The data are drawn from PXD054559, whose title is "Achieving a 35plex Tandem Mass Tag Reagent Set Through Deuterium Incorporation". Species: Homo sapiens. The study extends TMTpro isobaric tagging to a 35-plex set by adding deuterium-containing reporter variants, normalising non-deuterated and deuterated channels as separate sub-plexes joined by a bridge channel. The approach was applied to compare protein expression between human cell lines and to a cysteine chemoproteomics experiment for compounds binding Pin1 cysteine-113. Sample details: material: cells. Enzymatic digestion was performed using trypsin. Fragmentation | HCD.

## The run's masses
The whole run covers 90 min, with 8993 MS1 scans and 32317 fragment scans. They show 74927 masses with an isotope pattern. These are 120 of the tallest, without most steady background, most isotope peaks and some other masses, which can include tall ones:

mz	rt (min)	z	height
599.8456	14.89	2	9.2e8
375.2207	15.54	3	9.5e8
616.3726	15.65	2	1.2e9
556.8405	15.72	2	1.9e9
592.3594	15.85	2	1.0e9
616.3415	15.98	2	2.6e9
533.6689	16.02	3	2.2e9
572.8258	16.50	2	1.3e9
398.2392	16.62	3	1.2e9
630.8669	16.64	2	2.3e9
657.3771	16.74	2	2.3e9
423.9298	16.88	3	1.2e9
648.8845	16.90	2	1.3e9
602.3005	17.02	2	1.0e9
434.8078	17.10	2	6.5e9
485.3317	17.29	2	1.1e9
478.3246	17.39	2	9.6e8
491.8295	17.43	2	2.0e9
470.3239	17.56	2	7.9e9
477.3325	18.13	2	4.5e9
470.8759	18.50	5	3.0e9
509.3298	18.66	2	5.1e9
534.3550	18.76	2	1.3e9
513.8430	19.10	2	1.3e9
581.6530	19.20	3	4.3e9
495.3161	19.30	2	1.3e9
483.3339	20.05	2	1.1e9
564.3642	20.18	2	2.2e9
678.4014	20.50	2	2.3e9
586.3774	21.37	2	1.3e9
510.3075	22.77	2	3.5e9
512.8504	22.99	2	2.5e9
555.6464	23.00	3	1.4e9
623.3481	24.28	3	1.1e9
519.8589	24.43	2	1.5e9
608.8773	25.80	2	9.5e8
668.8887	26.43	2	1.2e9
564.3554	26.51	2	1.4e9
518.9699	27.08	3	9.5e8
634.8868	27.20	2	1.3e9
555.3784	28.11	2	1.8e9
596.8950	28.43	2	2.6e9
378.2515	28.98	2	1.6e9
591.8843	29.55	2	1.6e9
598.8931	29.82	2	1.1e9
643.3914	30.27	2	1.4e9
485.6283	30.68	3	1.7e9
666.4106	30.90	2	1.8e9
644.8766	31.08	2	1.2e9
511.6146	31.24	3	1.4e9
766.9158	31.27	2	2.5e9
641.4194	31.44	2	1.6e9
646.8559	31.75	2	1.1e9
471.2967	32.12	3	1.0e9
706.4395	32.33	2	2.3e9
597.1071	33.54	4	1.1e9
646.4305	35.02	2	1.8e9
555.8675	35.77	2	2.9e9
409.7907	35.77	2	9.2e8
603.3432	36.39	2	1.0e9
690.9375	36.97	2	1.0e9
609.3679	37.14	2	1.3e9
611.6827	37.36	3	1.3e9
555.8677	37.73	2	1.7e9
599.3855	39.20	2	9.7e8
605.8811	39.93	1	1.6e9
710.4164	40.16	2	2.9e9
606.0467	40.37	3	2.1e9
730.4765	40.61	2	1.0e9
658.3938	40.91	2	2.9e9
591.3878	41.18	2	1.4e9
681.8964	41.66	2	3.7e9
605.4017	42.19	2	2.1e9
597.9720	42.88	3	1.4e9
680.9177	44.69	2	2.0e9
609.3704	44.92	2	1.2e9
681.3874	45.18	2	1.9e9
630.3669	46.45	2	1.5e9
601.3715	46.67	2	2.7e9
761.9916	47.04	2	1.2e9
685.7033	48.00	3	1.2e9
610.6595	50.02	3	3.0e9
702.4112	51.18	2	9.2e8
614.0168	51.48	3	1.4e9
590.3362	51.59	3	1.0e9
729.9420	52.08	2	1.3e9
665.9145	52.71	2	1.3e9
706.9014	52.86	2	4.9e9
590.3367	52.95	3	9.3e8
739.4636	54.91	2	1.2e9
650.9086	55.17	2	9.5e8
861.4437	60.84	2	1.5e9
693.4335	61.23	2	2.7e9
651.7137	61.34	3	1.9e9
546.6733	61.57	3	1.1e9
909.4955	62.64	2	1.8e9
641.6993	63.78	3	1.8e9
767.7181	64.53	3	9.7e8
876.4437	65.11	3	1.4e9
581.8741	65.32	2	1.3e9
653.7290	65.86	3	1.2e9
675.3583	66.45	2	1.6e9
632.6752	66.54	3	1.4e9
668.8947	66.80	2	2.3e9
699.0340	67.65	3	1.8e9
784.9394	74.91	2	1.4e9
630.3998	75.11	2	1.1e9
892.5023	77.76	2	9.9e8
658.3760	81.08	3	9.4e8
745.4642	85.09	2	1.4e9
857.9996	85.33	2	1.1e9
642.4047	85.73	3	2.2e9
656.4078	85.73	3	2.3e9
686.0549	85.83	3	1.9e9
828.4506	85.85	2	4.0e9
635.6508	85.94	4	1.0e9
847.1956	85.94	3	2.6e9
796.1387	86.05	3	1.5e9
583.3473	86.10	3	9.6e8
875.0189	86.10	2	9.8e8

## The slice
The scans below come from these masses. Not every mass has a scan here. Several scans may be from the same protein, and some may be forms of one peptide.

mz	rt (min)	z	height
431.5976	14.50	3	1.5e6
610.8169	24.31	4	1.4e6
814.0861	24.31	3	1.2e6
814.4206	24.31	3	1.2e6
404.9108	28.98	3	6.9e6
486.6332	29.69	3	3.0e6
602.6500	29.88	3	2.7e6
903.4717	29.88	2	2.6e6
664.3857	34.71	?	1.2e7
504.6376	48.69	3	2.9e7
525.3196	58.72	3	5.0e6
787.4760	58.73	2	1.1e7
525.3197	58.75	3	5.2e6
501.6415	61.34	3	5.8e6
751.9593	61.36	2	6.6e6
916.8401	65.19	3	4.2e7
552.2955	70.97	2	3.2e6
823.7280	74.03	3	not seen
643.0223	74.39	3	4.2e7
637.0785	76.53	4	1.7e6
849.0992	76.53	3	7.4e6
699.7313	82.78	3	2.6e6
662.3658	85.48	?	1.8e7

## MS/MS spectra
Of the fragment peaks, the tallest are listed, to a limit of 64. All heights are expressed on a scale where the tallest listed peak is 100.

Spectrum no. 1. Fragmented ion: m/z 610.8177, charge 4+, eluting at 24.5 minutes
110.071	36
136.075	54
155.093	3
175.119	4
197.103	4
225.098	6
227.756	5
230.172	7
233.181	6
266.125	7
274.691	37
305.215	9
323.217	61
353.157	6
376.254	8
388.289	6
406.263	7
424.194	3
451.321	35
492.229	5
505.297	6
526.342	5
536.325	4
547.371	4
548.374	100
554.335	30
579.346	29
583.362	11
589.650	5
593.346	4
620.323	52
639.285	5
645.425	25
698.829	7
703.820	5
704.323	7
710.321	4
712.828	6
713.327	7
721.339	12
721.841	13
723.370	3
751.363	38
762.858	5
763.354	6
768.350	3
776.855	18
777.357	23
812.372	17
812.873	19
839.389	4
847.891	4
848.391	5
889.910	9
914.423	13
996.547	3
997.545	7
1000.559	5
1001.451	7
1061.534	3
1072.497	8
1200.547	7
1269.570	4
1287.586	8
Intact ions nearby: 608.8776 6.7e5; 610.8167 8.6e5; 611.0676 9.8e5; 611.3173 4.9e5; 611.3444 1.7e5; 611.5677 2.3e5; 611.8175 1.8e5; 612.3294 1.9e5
Interpretation: [TMTpro]-AEDMYSAQSHQAATPPK[TMTpro]
How sure: almost certain
Source protein: G-protein coupled receptor family C group 5 member C (GPRC5C, Q9NQ84)
Assignments:
110.071 H immonium
136.075 Y immonium
197.103 internal-SH-CO
225.098 internal-SH
266.125 internal-HQ
274.691 y(2) 2+
305.215 intact tag
323.217 y(3) 2+
353.157 internal-QSH
376.254 b(1)
424.194 internal-AQSH
451.321 y(1)
505.297 b(2)
548.374 y(2)
620.323 b(3)
645.425 y(3)
703.820 b(10)-H2O 2+
704.323 b(10)-NH3 2+
712.828 b(10) 2+
713.327 b(10) 2+ isotope
723.370 a(4)
751.363 b(4)
768.350 b(11)-NH3 2+
776.855 b(11) 2+
777.357 b(11) 2+ isotope
812.372 b(12) 2+
812.873 b(12) 2+ isotope
839.389 b(13)-NH3 2+
847.891 b(13) 2+
848.391 b(13) 2+ isotope
889.910 b(14)-NH3 2+
914.423 b(5)
1001.451 b(6)
1072.497 b(7)
1200.547 b(8)
1269.570 b(9)-H2O
1287.586 b(9)

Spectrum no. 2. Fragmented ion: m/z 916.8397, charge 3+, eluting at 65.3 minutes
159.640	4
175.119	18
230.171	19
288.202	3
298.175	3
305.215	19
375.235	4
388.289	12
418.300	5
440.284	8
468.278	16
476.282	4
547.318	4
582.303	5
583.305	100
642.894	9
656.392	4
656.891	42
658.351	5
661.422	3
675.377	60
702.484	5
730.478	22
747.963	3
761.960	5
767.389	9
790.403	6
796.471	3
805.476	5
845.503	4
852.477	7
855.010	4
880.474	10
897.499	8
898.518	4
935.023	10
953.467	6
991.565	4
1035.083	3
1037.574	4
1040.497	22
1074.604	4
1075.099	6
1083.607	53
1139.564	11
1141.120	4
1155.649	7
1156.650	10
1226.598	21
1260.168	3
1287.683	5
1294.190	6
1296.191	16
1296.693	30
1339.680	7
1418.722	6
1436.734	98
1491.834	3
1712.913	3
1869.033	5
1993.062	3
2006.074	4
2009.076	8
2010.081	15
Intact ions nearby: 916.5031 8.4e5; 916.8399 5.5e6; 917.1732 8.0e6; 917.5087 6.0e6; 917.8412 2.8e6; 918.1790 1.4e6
Interpretation: [TMTpro]-YDPSLK[TMTpro]PLSVSYDQATSLR
How sure: almost certain
Source protein: Carbonic anhydrase 2 (CA2, P00918)
Assignments:
175.119 y(1)
288.202 y(2)
298.175 internal-PSL
305.215 intact tag
375.235 y(3)
440.284 a(1)
468.278 b(1)
476.282 y(4)
547.318 y(5)
583.305 b(2)
656.891 b(6) 2+
658.351 y(6)-NH3
675.377 y(6)
730.478 internal-PSLK[TMTpro]
761.960 b(8) 2+
767.389 b(4)
790.403 y(7)
796.471 b(9)-H2O 2+
805.476 b(9) 2+
852.477 a(5)
855.010 b(10) 2+
880.474 b(5)
898.518 b(11) 2+
935.023 y(14) 2+
953.467 y(8)
991.565 y(15) 2+
1035.083 y(16) 2+
1037.574 b(13) 2+
1040.497 y(9)
1074.604 y(17)-H2O 2+
1075.099 y(17)-NH3 2+
1083.607 y(17) 2+
1139.564 y(10)
1141.120 y(18) 2+
1226.598 y(11)
1339.680 y(12)
1418.722 y(13)-H2O
1436.734 y(13)
1869.033 y(14)

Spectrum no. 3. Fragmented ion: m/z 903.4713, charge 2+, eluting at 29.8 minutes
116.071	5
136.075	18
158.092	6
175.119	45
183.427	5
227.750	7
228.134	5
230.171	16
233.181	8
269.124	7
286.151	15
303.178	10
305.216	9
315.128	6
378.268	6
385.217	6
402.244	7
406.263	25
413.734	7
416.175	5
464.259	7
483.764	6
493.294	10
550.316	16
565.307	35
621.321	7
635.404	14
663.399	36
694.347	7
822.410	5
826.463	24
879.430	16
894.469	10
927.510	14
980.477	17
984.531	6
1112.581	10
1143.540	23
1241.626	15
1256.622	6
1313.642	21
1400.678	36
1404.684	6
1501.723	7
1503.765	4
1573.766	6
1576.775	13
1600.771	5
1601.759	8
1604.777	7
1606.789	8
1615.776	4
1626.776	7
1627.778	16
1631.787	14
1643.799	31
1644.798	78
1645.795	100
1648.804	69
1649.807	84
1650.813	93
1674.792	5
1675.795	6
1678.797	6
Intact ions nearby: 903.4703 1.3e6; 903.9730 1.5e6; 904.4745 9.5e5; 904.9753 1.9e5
Interpretation: [TMTpro]-TSGLYTGQEYVQR
How sure: almost certain
Source protein: V-type proton ATPase 116 kDa subunit a 2 (ATP6V0A2, Q9Y487)
Assignments:
136.075 Y immonium
158.092 y(1)-NH3
175.119 y(1)
228.134 internal-VQ
286.151 y(2)-NH3
303.178 y(2)
305.216 intact tag
315.128 internal-GQE
378.268 a(1)
385.217 y(3)-NH3
402.244 y(3)
406.263 b(1)
416.175 internal-TGQE
493.294 b(2)
550.316 b(3)
565.307 y(4)
635.404 a(4)
663.399 b(4)
694.347 y(5)
822.410 y(6)
826.463 b(5)
879.430 y(7)
894.469 parent-H2O 2+
927.510 b(6)
980.477 y(8)
984.531 b(7)
1112.581 b(8)
1143.540 y(9)
1241.626 b(9)
1256.622 y(10)
1313.642 y(11)
1400.678 y(12)
1404.684 b(10)
1503.765 b(11)

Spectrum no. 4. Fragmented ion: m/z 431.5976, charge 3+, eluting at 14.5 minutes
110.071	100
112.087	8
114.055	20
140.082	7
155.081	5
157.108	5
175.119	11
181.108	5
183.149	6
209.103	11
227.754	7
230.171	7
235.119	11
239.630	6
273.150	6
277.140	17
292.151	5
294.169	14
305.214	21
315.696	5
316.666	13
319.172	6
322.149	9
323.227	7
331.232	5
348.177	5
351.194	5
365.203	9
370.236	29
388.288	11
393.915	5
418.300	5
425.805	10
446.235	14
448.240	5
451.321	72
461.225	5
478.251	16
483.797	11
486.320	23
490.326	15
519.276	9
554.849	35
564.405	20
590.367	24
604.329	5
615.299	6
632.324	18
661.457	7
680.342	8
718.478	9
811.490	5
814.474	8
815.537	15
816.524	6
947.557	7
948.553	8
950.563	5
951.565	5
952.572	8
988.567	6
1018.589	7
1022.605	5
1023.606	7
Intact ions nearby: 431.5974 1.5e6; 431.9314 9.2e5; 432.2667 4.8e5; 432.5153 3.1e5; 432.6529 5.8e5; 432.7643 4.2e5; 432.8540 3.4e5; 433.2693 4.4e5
Interpretation: [Acetyl]-AAHRPGPLK[TMTpro]
How sure: almost certain
Source protein: Pre-rRNA-processing protein TSR1 homolog (TSR1, Q2NL82)
Assignments:
110.071 H immonium
112.087 R-NH3 immonium
114.055 b(1)
155.081 internal-PG
181.108 internal-AH-CO
209.103 internal-AH
239.630 b(4) 2+
294.169 internal-HR
305.214 intact tag
316.666 b(6) 2+
322.149 b(3)
331.232 y(3) 2+
365.203 internal-AHR
370.236 y(7) 3+
393.915 y(8) 3+
448.240 internal-HRPG
451.321 y(1)
461.225 b(4)-NH3
478.251 b(4)
486.320 y(6) 2+
554.849 y(7) 2+
564.405 y(2)
590.367 y(8) 2+
604.329 a(6)
615.299 b(6)-NH3
632.324 b(6)
661.457 y(3)
718.478 y(4)
815.537 y(5)

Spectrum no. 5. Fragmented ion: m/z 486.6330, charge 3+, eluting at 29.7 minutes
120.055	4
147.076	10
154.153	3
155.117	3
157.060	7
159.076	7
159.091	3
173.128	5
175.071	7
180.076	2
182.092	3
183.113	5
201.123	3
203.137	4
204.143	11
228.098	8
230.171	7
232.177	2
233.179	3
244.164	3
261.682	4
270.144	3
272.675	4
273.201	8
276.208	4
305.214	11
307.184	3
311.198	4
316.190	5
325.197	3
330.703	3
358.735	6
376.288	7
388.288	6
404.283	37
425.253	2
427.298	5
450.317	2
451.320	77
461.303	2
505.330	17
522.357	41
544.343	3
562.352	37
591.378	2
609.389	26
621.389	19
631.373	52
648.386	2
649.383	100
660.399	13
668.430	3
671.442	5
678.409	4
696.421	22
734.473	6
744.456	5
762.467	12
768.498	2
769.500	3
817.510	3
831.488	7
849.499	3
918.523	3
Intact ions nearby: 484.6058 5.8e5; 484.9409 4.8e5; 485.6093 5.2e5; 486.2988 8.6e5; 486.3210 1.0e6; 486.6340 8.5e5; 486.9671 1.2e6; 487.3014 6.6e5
Interpretation: [TMTpro]-VTGSLSSAK[TMTpro]
How sure: almost certain
Source protein: Flap endonuclease 1 (FEN1, P39748)
Assignments:
147.076 internal-SS-CO
157.060 internal-SS-H2O
159.076 internal-TG
173.128 internal-SL-CO
175.071 internal-SS
183.113 internal-SL-H2O
201.123 internal-SL
261.682 y(2) 2+
305.214 intact tag
376.288 a(1)
404.283 b(1)
451.320 y(1)
505.330 b(2)
522.357 y(2)
544.343 b(3)-H2O
562.352 b(3)
591.378 y(3)-H2O
609.389 y(3)
621.389 a(4)
631.373 b(4)-H2O
649.383 b(4)
678.409 y(4)-H2O
696.421 y(4)
734.473 a(5)
744.456 b(5)-H2O
762.467 b(5)
831.488 b(6)-H2O
849.499 b(6)
918.523 b(7)-H2O

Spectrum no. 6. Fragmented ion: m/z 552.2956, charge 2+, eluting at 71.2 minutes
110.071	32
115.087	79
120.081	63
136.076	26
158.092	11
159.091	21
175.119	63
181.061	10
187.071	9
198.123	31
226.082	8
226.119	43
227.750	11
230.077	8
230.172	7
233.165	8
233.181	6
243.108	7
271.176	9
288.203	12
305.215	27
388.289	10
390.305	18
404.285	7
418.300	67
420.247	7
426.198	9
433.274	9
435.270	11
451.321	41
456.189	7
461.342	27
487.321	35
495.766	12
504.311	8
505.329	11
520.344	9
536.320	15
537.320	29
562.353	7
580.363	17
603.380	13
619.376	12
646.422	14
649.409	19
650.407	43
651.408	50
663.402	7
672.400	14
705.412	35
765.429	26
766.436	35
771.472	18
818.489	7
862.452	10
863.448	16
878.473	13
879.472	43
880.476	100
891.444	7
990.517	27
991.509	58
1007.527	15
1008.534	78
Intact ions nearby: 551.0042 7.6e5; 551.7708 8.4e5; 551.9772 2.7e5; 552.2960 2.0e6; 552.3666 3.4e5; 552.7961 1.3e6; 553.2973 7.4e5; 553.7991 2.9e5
Interpretation: unassigned

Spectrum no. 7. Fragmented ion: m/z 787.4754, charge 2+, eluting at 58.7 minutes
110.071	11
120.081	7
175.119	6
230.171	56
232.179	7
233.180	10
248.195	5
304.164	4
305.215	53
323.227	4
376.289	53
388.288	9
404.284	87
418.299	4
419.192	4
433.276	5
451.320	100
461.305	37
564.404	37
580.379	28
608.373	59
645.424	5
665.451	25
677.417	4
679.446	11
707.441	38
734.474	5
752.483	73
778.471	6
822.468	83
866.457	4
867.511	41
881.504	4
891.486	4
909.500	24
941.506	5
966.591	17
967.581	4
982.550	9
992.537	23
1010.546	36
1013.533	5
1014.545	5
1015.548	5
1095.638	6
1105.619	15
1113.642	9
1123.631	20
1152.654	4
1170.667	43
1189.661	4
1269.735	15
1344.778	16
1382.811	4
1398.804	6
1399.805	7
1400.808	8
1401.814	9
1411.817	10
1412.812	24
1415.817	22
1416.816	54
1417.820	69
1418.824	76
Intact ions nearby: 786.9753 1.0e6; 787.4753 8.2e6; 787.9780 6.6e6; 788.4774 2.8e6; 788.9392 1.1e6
Interpretation: [TMTpro]-VGFVDSTIK[TMTpro]
How sure: almost certain
Source protein: Serine/threonine-protein kinase WNK2 (WNK2, Q9Y3S1)
Assignments:
120.081 F immonium
304.164 internal-GFV
305.215 intact tag
376.289 a(1)
404.284 b(1)
419.192 internal-GFVD
451.320 y(1)
461.305 b(2)
564.404 y(2)
580.379 a(3)
608.373 b(3)
665.451 y(3)
679.446 a(4)
707.441 b(4)
734.474 y(4)-H2O
752.483 y(4)
778.471 parent-H2O 2+
822.468 b(5)
867.511 y(5)
881.504 a(6)
891.486 b(6)-H2O
909.500 b(6)
982.550 a(7)
992.537 b(7)-H2O
1010.546 b(7)
1095.638 y(7)-H2O
1105.619 b(8)-H2O
1113.642 y(7)
1123.631 b(8)
1152.654 y(8)-H2O
1170.667 y(8)

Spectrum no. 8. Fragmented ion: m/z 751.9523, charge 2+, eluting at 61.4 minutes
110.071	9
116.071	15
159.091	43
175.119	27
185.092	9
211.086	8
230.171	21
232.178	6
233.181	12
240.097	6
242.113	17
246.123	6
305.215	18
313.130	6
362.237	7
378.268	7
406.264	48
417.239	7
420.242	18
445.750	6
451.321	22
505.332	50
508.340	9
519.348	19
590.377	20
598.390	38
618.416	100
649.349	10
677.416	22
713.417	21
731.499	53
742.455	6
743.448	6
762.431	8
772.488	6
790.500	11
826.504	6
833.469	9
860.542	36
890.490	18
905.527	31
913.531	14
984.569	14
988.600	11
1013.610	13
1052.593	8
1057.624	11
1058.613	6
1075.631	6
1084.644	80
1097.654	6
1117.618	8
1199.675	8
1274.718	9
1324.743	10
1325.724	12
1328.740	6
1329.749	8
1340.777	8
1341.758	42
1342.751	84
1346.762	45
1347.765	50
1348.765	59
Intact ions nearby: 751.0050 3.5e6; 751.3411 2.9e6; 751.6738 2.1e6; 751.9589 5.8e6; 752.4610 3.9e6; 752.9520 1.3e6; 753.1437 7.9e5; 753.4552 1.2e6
Interpretation: [TMTpro]-TIASIDFK[TMTpro]
How sure: highly likely
Source protein: Survival motor neuron protein (SMN1, Q16637)
Assignments:
305.215 intact tag
378.268 a(1)
406.264 b(1)
451.321 y(1)
519.348 b(2)
598.390 y(2)
677.416 b(4)
713.417 y(3)
743.448 parent-NH3 2+
772.488 b(5)-H2O
790.500 b(5)
826.504 y(4)
905.527 b(6)
913.531 y(5)
984.569 y(6)
1052.593 b(7)
1097.654 y(7)

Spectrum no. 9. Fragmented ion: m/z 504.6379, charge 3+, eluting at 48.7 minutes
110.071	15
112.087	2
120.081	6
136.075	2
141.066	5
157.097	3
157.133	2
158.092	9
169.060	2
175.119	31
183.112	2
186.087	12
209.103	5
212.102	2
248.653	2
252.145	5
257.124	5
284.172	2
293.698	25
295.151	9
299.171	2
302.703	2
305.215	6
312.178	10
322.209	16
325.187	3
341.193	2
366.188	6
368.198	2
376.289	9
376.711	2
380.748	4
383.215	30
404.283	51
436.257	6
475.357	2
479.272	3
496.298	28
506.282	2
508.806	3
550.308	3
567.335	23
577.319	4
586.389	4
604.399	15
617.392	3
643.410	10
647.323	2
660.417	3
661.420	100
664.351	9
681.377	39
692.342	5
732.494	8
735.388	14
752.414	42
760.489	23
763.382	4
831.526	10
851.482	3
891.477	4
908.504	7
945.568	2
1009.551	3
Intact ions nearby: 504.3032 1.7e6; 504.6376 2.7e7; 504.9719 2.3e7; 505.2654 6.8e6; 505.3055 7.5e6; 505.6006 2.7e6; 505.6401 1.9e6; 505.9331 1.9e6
Interpretation: [TMTpro]-VVTGVANALAHR
How sure: almost certain
Source protein: Hemoglobin fetal subunit beta (P02081, Bos taurus) (or a close relative), a common contaminant
Assignments:
110.071 H immonium
112.087 R-NH3 immonium
157.097 internal-GV
158.092 y(1)-NH3
175.119 y(1)
186.087 internal-AN
209.103 internal-AH
248.653 y(4) 2+
257.124 internal-ANA
284.172 y(5) 2+
295.151 y(2)-NH3
299.171 internal-NAL
305.215 intact tag
312.178 y(2)
341.193 y(6) 2+
366.188 y(3)-NH3
368.198 y(7)-NH3 2+
376.289 a(1)
376.711 y(7) 2+
383.215 y(3)
404.283 b(1)
475.357 a(2)
479.272 y(4)-NH3
496.298 y(4)
550.308 y(5)-NH3
567.335 y(5)
586.389 b(3)-H2O
604.399 b(3)
643.410 b(4)-H2O
661.420 b(4)
664.351 y(6)-NH3
681.377 y(6)
732.494 a(5)
735.388 y(7)-NH3
752.414 y(7)
760.489 b(5)
831.526 b(6)
851.482 y(8)
891.477 y(9)-NH3
908.504 y(9)
945.568 b(7)
1009.551 y(10)

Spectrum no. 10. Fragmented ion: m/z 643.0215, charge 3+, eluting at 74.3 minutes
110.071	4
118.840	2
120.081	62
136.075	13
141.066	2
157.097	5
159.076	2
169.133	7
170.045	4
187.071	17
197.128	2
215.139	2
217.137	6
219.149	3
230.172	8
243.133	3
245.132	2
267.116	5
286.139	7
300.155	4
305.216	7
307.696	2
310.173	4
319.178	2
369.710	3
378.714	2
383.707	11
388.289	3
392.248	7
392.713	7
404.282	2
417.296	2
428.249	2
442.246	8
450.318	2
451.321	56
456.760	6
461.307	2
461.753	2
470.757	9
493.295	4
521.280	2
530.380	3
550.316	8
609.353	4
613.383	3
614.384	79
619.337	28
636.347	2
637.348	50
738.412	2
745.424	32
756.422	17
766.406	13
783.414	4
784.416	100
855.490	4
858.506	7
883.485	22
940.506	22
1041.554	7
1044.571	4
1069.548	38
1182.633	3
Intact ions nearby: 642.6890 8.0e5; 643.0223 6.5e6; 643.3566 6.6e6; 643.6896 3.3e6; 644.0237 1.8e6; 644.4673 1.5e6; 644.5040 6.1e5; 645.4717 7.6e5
Interpretation: [TMTpro]-STGSFVGELMYK[TMTpro]
How sure: almost certain
Source protein: Electrogenic aspartate/glutamate antiporter SLC25A13, mitochondrial (SLC25A13, Q9UJS0)
Assignments:
120.081 F immonium
136.075 Y immonium
141.066 internal-TG-H2O
157.097 internal-VG
159.076 internal-TG
187.071 internal-GE
215.139 internal-EL-CO
217.137 internal-LM-CO
243.133 internal-EL
245.132 internal-LM
286.139 internal-VGE
300.155 internal-GEL
305.216 intact tag
307.696 y(2) 2+
392.248 b(1)
451.321 y(1)
493.295 b(2)
550.316 b(3)
609.353 a(4)
614.384 y(2)
619.337 b(4)-H2O
637.348 b(4)
745.424 y(3)
756.422 a(5)
766.406 b(5)-H2O
784.416 b(5)
855.490 a(6)
858.506 y(4)
883.485 b(6)
940.506 b(7)
1041.554 a(8)
1044.571 y(6)
1069.548 b(8)
1182.633 b(9)

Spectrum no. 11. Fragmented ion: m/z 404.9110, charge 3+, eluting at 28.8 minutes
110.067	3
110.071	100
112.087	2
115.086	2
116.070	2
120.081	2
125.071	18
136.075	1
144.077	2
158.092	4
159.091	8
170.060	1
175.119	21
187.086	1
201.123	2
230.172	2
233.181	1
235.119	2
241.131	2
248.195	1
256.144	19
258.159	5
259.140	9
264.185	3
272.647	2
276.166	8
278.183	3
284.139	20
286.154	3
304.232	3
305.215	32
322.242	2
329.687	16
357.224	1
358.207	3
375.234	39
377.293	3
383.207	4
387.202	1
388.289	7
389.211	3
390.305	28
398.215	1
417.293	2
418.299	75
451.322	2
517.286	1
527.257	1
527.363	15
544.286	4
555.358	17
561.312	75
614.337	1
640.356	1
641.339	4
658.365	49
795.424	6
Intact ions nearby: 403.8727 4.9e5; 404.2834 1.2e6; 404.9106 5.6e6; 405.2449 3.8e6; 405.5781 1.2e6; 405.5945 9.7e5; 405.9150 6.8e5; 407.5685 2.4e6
Interpretation: [TMTpro]-LHPWVTR
How sure: almost certain
Source protein: Calcium/calmodulin-dependent protein kinase kinase 2 (CAMKK2, Q96RR4)
Assignments:
110.071 H immonium
112.087 R-NH3 immonium
158.092 y(1)-NH3
159.091 W immonium
175.119 y(1)
201.123 internal-VT
235.119 internal-HP
256.144 internal-PW-CO
258.159 internal-WV-CO
259.140 y(2)-NH3
272.647 y(4)-NH3 2+
276.166 y(2)
278.183 b(2) 2+
284.139 internal-PW
286.154 internal-WV
305.215 intact tag
329.687 y(5) 2+
357.224 y(3)-H2O
358.207 y(3)-NH3
375.234 y(3)
383.207 internal-PWV
387.202 internal-WVT
389.211 y(6)-H2O 2+
390.305 a(1)
398.215 y(6) 2+
418.299 b(1)
527.363 a(2)
544.286 y(4)-NH3
555.358 b(2)
561.312 y(4)
640.356 y(5)-H2O
641.339 y(5)-NH3
658.365 y(5)
795.424 y(6)

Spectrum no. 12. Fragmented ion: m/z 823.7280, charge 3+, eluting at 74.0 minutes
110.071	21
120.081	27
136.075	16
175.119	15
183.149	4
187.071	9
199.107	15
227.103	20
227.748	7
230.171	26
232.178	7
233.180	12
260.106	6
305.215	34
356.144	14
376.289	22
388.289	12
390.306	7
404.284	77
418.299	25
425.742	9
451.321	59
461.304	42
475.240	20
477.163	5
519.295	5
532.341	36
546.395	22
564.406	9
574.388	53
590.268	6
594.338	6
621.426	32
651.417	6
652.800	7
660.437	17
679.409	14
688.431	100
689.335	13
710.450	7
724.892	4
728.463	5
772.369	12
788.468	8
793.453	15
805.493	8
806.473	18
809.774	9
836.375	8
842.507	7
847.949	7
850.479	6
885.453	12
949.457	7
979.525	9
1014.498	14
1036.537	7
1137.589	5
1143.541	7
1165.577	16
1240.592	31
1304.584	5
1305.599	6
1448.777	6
Interpretation: [TMTpro]-LNFNGEGEPEELM[Oxidation]VDNWR
How sure: almost certain
Source protein: Carbonic anhydrase 2 (CA2, P00918)
Assignments:
120.081 F immonium
175.119 y(1)
305.215 intact tag
356.144 internal-EPE
390.306 a(1)
418.299 b(1)
475.240 y(3)
532.341 b(2)
590.268 y(4)
651.417 a(3)
652.800 y(10) 2+
679.409 b(3)
689.335 y(5)
772.369 y(6)-CH4SO
793.453 b(4)
836.375 y(6)
850.479 b(5)
885.453 y(7)-CH4SO
949.457 y(7)
979.525 b(6)
1014.498 y(8)-CH4SO
1036.537 b(7)
1137.589 a(8)
1143.541 y(9)-CH4SO
1165.577 b(8)
1240.592 y(10)-CH4SO
1304.584 y(10)
1305.599 y(10) isotope

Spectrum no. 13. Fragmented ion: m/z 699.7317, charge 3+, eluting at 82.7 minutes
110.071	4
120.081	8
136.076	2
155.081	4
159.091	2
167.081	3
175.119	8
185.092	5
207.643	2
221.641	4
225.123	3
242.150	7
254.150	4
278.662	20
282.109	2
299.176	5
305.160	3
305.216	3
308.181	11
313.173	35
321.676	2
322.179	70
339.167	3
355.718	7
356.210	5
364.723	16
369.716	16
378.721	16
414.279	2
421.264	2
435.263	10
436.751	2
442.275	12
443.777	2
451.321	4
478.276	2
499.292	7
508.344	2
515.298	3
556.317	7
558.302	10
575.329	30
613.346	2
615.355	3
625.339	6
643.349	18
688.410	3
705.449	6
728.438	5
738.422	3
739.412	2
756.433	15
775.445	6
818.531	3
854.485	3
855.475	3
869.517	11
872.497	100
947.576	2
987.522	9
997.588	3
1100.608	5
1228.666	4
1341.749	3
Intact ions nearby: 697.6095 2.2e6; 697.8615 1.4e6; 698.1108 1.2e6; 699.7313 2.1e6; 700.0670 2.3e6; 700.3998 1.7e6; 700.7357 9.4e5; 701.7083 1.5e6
Interpretation: [TMTpro]-HNSILQLDPSIPGVFR
How sure: almost certain
Source protein: V-type proton ATPase 116 kDa subunit a 2 (ATP6V0A2, Q9Y487)
Assignments:
110.071 H immonium
120.081 F immonium
155.081 internal-PG
167.081 internal-PS-H2O
175.119 y(1)
185.092 internal-PS
221.641 b(1) 2+
242.150 internal-LQ
254.150 internal-PGV
278.662 b(2) 2+
305.160 y(2)-NH3
305.216 intact tag
313.173 b(3)-H2O 2+
322.179 b(3) 2+
369.716 b(4)-H2O 2+
378.721 b(4) 2+
414.279 a(1)
435.263 b(5) 2+
436.751 y(8) 2+
442.275 b(1)
478.276 y(4)
499.292 b(6) 2+
556.317 b(2)
558.302 y(5)-NH3
575.329 y(5)
613.346 b(8) 2+
615.355 a(3)
625.339 b(3)-H2O
643.349 b(3)
688.410 y(6)
728.438 a(4)
738.422 b(4)-H2O
739.412 b(4)-NH3
756.433 b(4)
775.445 y(7)
854.485 y(8)-H2O
855.475 y(8)-NH3
869.517 b(5)
872.497 y(8)
987.522 y(9)
997.588 b(6)
1100.608 y(10)
1228.666 y(11)
1341.749 y(12)

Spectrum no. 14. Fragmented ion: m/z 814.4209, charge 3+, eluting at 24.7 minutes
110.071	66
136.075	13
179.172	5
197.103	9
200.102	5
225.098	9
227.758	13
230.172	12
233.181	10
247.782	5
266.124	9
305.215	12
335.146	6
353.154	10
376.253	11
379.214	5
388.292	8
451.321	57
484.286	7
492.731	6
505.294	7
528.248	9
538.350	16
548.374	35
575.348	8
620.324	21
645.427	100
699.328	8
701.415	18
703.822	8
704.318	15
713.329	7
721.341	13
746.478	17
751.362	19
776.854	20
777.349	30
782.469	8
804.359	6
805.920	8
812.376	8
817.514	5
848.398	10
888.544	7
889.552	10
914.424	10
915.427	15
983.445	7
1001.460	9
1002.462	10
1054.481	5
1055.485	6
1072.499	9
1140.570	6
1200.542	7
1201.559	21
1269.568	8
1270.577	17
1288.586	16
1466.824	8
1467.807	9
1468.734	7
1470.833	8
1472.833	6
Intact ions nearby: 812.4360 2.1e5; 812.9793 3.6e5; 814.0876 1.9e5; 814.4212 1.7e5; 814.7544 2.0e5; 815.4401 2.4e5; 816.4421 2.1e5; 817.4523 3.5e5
Interpretation: [TMTpro]-AEDMYSAQSHQAATPPK[TMTpro] picked at isotope +1
How sure: almost certain
Source protein: G-protein coupled receptor family C group 5 member C (GPRC5C, Q9NQ84)
Assignments:
110.071 H immonium
136.075 Y immonium
197.103 internal-SH-CO
200.102 internal-AQ
225.098 internal-SH
266.124 internal-HQ
305.215 intact tag
376.253 b(1)
451.321 y(1)
505.294 b(2)
548.374 y(2)
620.324 b(3)
645.427 y(3)
703.822 b(10)-H2O 2+
704.318 b(10)-NH3 2+
746.478 y(4)
751.362 b(4)
776.854 b(11) 2+
777.349 b(11) 2+ isotope
812.376 b(12) 2+
817.514 y(5)
888.544 y(6)
889.552 y(6) isotope
914.424 b(5)
915.427 b(5) isotope
983.445 b(6)-H2O
1001.460 b(6)
1002.462 b(6) isotope
1054.481 b(7)-H2O
1055.485 b(7)-H2O isotope
1072.499 b(7)
1200.542 b(8)
1269.568 b(9)-H2O
1270.577 b(9)-NH3

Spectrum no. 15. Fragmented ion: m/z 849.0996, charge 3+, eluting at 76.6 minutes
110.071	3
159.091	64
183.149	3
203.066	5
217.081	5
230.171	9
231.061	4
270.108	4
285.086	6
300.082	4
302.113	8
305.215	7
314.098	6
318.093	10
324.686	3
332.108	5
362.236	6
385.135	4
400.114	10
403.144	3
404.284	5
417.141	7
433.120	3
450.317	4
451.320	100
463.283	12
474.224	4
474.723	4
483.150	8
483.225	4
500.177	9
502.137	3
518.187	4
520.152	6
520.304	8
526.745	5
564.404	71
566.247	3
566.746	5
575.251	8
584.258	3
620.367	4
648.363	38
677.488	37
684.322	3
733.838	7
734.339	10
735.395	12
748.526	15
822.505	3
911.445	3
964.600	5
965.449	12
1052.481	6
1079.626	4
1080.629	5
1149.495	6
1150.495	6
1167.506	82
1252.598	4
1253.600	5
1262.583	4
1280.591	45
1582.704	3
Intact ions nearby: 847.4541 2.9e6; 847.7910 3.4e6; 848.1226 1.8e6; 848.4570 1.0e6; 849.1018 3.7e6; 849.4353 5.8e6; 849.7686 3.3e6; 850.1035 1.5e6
Interpretation: [TMTpro]-GTGQSDDSDIWDDTALIK[TMTpro]
How sure: almost certain
Source protein: Survival motor neuron protein (SMN1, Q16637)
Assignments:
159.091 W immonium
203.066 internal-SD
217.081 internal-DT
231.061 internal-DD
300.082 internal-SDD-H2O
302.113 internal-WD
305.215 intact tag
314.098 internal-DDT-H2O
318.093 internal-SDD
332.108 internal-DDT
362.236 b(1)
403.144 internal-DDTA
417.141 internal-WDD
433.120 internal-DDSD
451.320 y(1)
463.283 b(2)
518.187 internal-WDDT
520.304 b(3)
564.404 y(2)
620.367 a(4)
648.363 b(4)
677.488 y(3)
735.395 b(5)
748.526 y(4)
964.600 y(6)
965.449 b(7)
1052.481 b(8)
1079.626 y(7)
1080.629 y(7) isotope
1149.495 b(9)-H2O
1150.495 b(9)-H2O isotope
1167.506 b(9)
1252.598 a(10)
1253.600 a(10) isotope
1262.583 b(10)-H2O
1280.591 b(10)

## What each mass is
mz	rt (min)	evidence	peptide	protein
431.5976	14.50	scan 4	[Acetyl]-AAHRPGPLK[TMTpro]	TSR1
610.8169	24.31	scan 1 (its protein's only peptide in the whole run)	[TMTpro]-AEDMYSAQSHQAATPPK[TMTpro]	GPRC5C (rests on one peptide)
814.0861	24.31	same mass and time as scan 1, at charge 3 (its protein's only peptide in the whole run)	[TMTpro]-AEDMYSAQSHQAATPPK[TMTpro]	GPRC5C (rests on one peptide)
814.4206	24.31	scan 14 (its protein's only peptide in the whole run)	[TMTpro]-AEDMYSAQSHQAATPPK[TMTpro] picked at isotope +1	GPRC5C (rests on one peptide)
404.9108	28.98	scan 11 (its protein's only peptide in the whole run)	[TMTpro]-LHPWVTR	CAMKK2 (rests on one peptide)
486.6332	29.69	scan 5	[TMTpro]-VTGSLSSAK[TMTpro]	FEN1
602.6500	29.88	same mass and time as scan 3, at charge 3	[TMTpro]-TSGLYTGQEYVQR	ATP6V0A2
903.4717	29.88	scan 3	[TMTpro]-TSGLYTGQEYVQR	ATP6V0A2
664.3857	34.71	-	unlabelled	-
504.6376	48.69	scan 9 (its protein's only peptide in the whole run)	[TMTpro]-VVTGVANALAHR	Hemoglobin fetal subunit beta (P02081) of Bos taurus (or a close relative), a contaminant (rests on one peptide)
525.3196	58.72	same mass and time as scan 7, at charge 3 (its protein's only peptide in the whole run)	[TMTpro]-VGFVDSTIK[TMTpro]	WNK2 (rests on one peptide)
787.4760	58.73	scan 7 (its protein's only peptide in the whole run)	[TMTpro]-VGFVDSTIK[TMTpro]	WNK2 (rests on one peptide)
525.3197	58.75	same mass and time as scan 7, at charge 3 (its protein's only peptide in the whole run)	[TMTpro]-VGFVDSTIK[TMTpro]	WNK2 (rests on one peptide)
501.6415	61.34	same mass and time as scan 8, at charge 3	[TMTpro]-TIASIDFK[TMTpro]	SMN1
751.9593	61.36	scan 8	[TMTpro]-TIASIDFK[TMTpro]	SMN1
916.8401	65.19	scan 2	[TMTpro]-YDPSLK[TMTpro]PLSVSYDQATSLR	CA2
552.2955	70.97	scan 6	unlabelled	-
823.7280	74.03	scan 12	[TMTpro]-LNFNGEGEPEELM[Oxidation]VDNWR	CA2
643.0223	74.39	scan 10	[TMTpro]-STGSFVGELMYK[TMTpro]	SLC25A13
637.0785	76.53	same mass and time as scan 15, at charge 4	[TMTpro]-GTGQSDDSDIWDDTALIK[TMTpro]	SMN1
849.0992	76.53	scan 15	[TMTpro]-GTGQSDDSDIWDDTALIK[TMTpro]	SMN1
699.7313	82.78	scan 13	[TMTpro]-HNSILQLDPSIPGVFR	ATP6V0A2
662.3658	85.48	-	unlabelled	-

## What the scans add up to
- Scans 2 and 12: 2 peptides of Carbonic anhydrase 2 (CA2, P00918). These scans cover residues 40-58 and 228-245 of its 260 residues.
- Scans 3 and 13: 2 peptides of V-type proton ATPase 116 kDa subunit a 2 (ATP6V0A2, Q9Y487). These scans cover residues 511-526 and 638-650 of its 856 residues.
- Scans 8 and 15: 2 peptides of Survival motor neuron protein (SMN1, Q16637). These scans cover residues 24-41 and 112-119 of its 294 residues.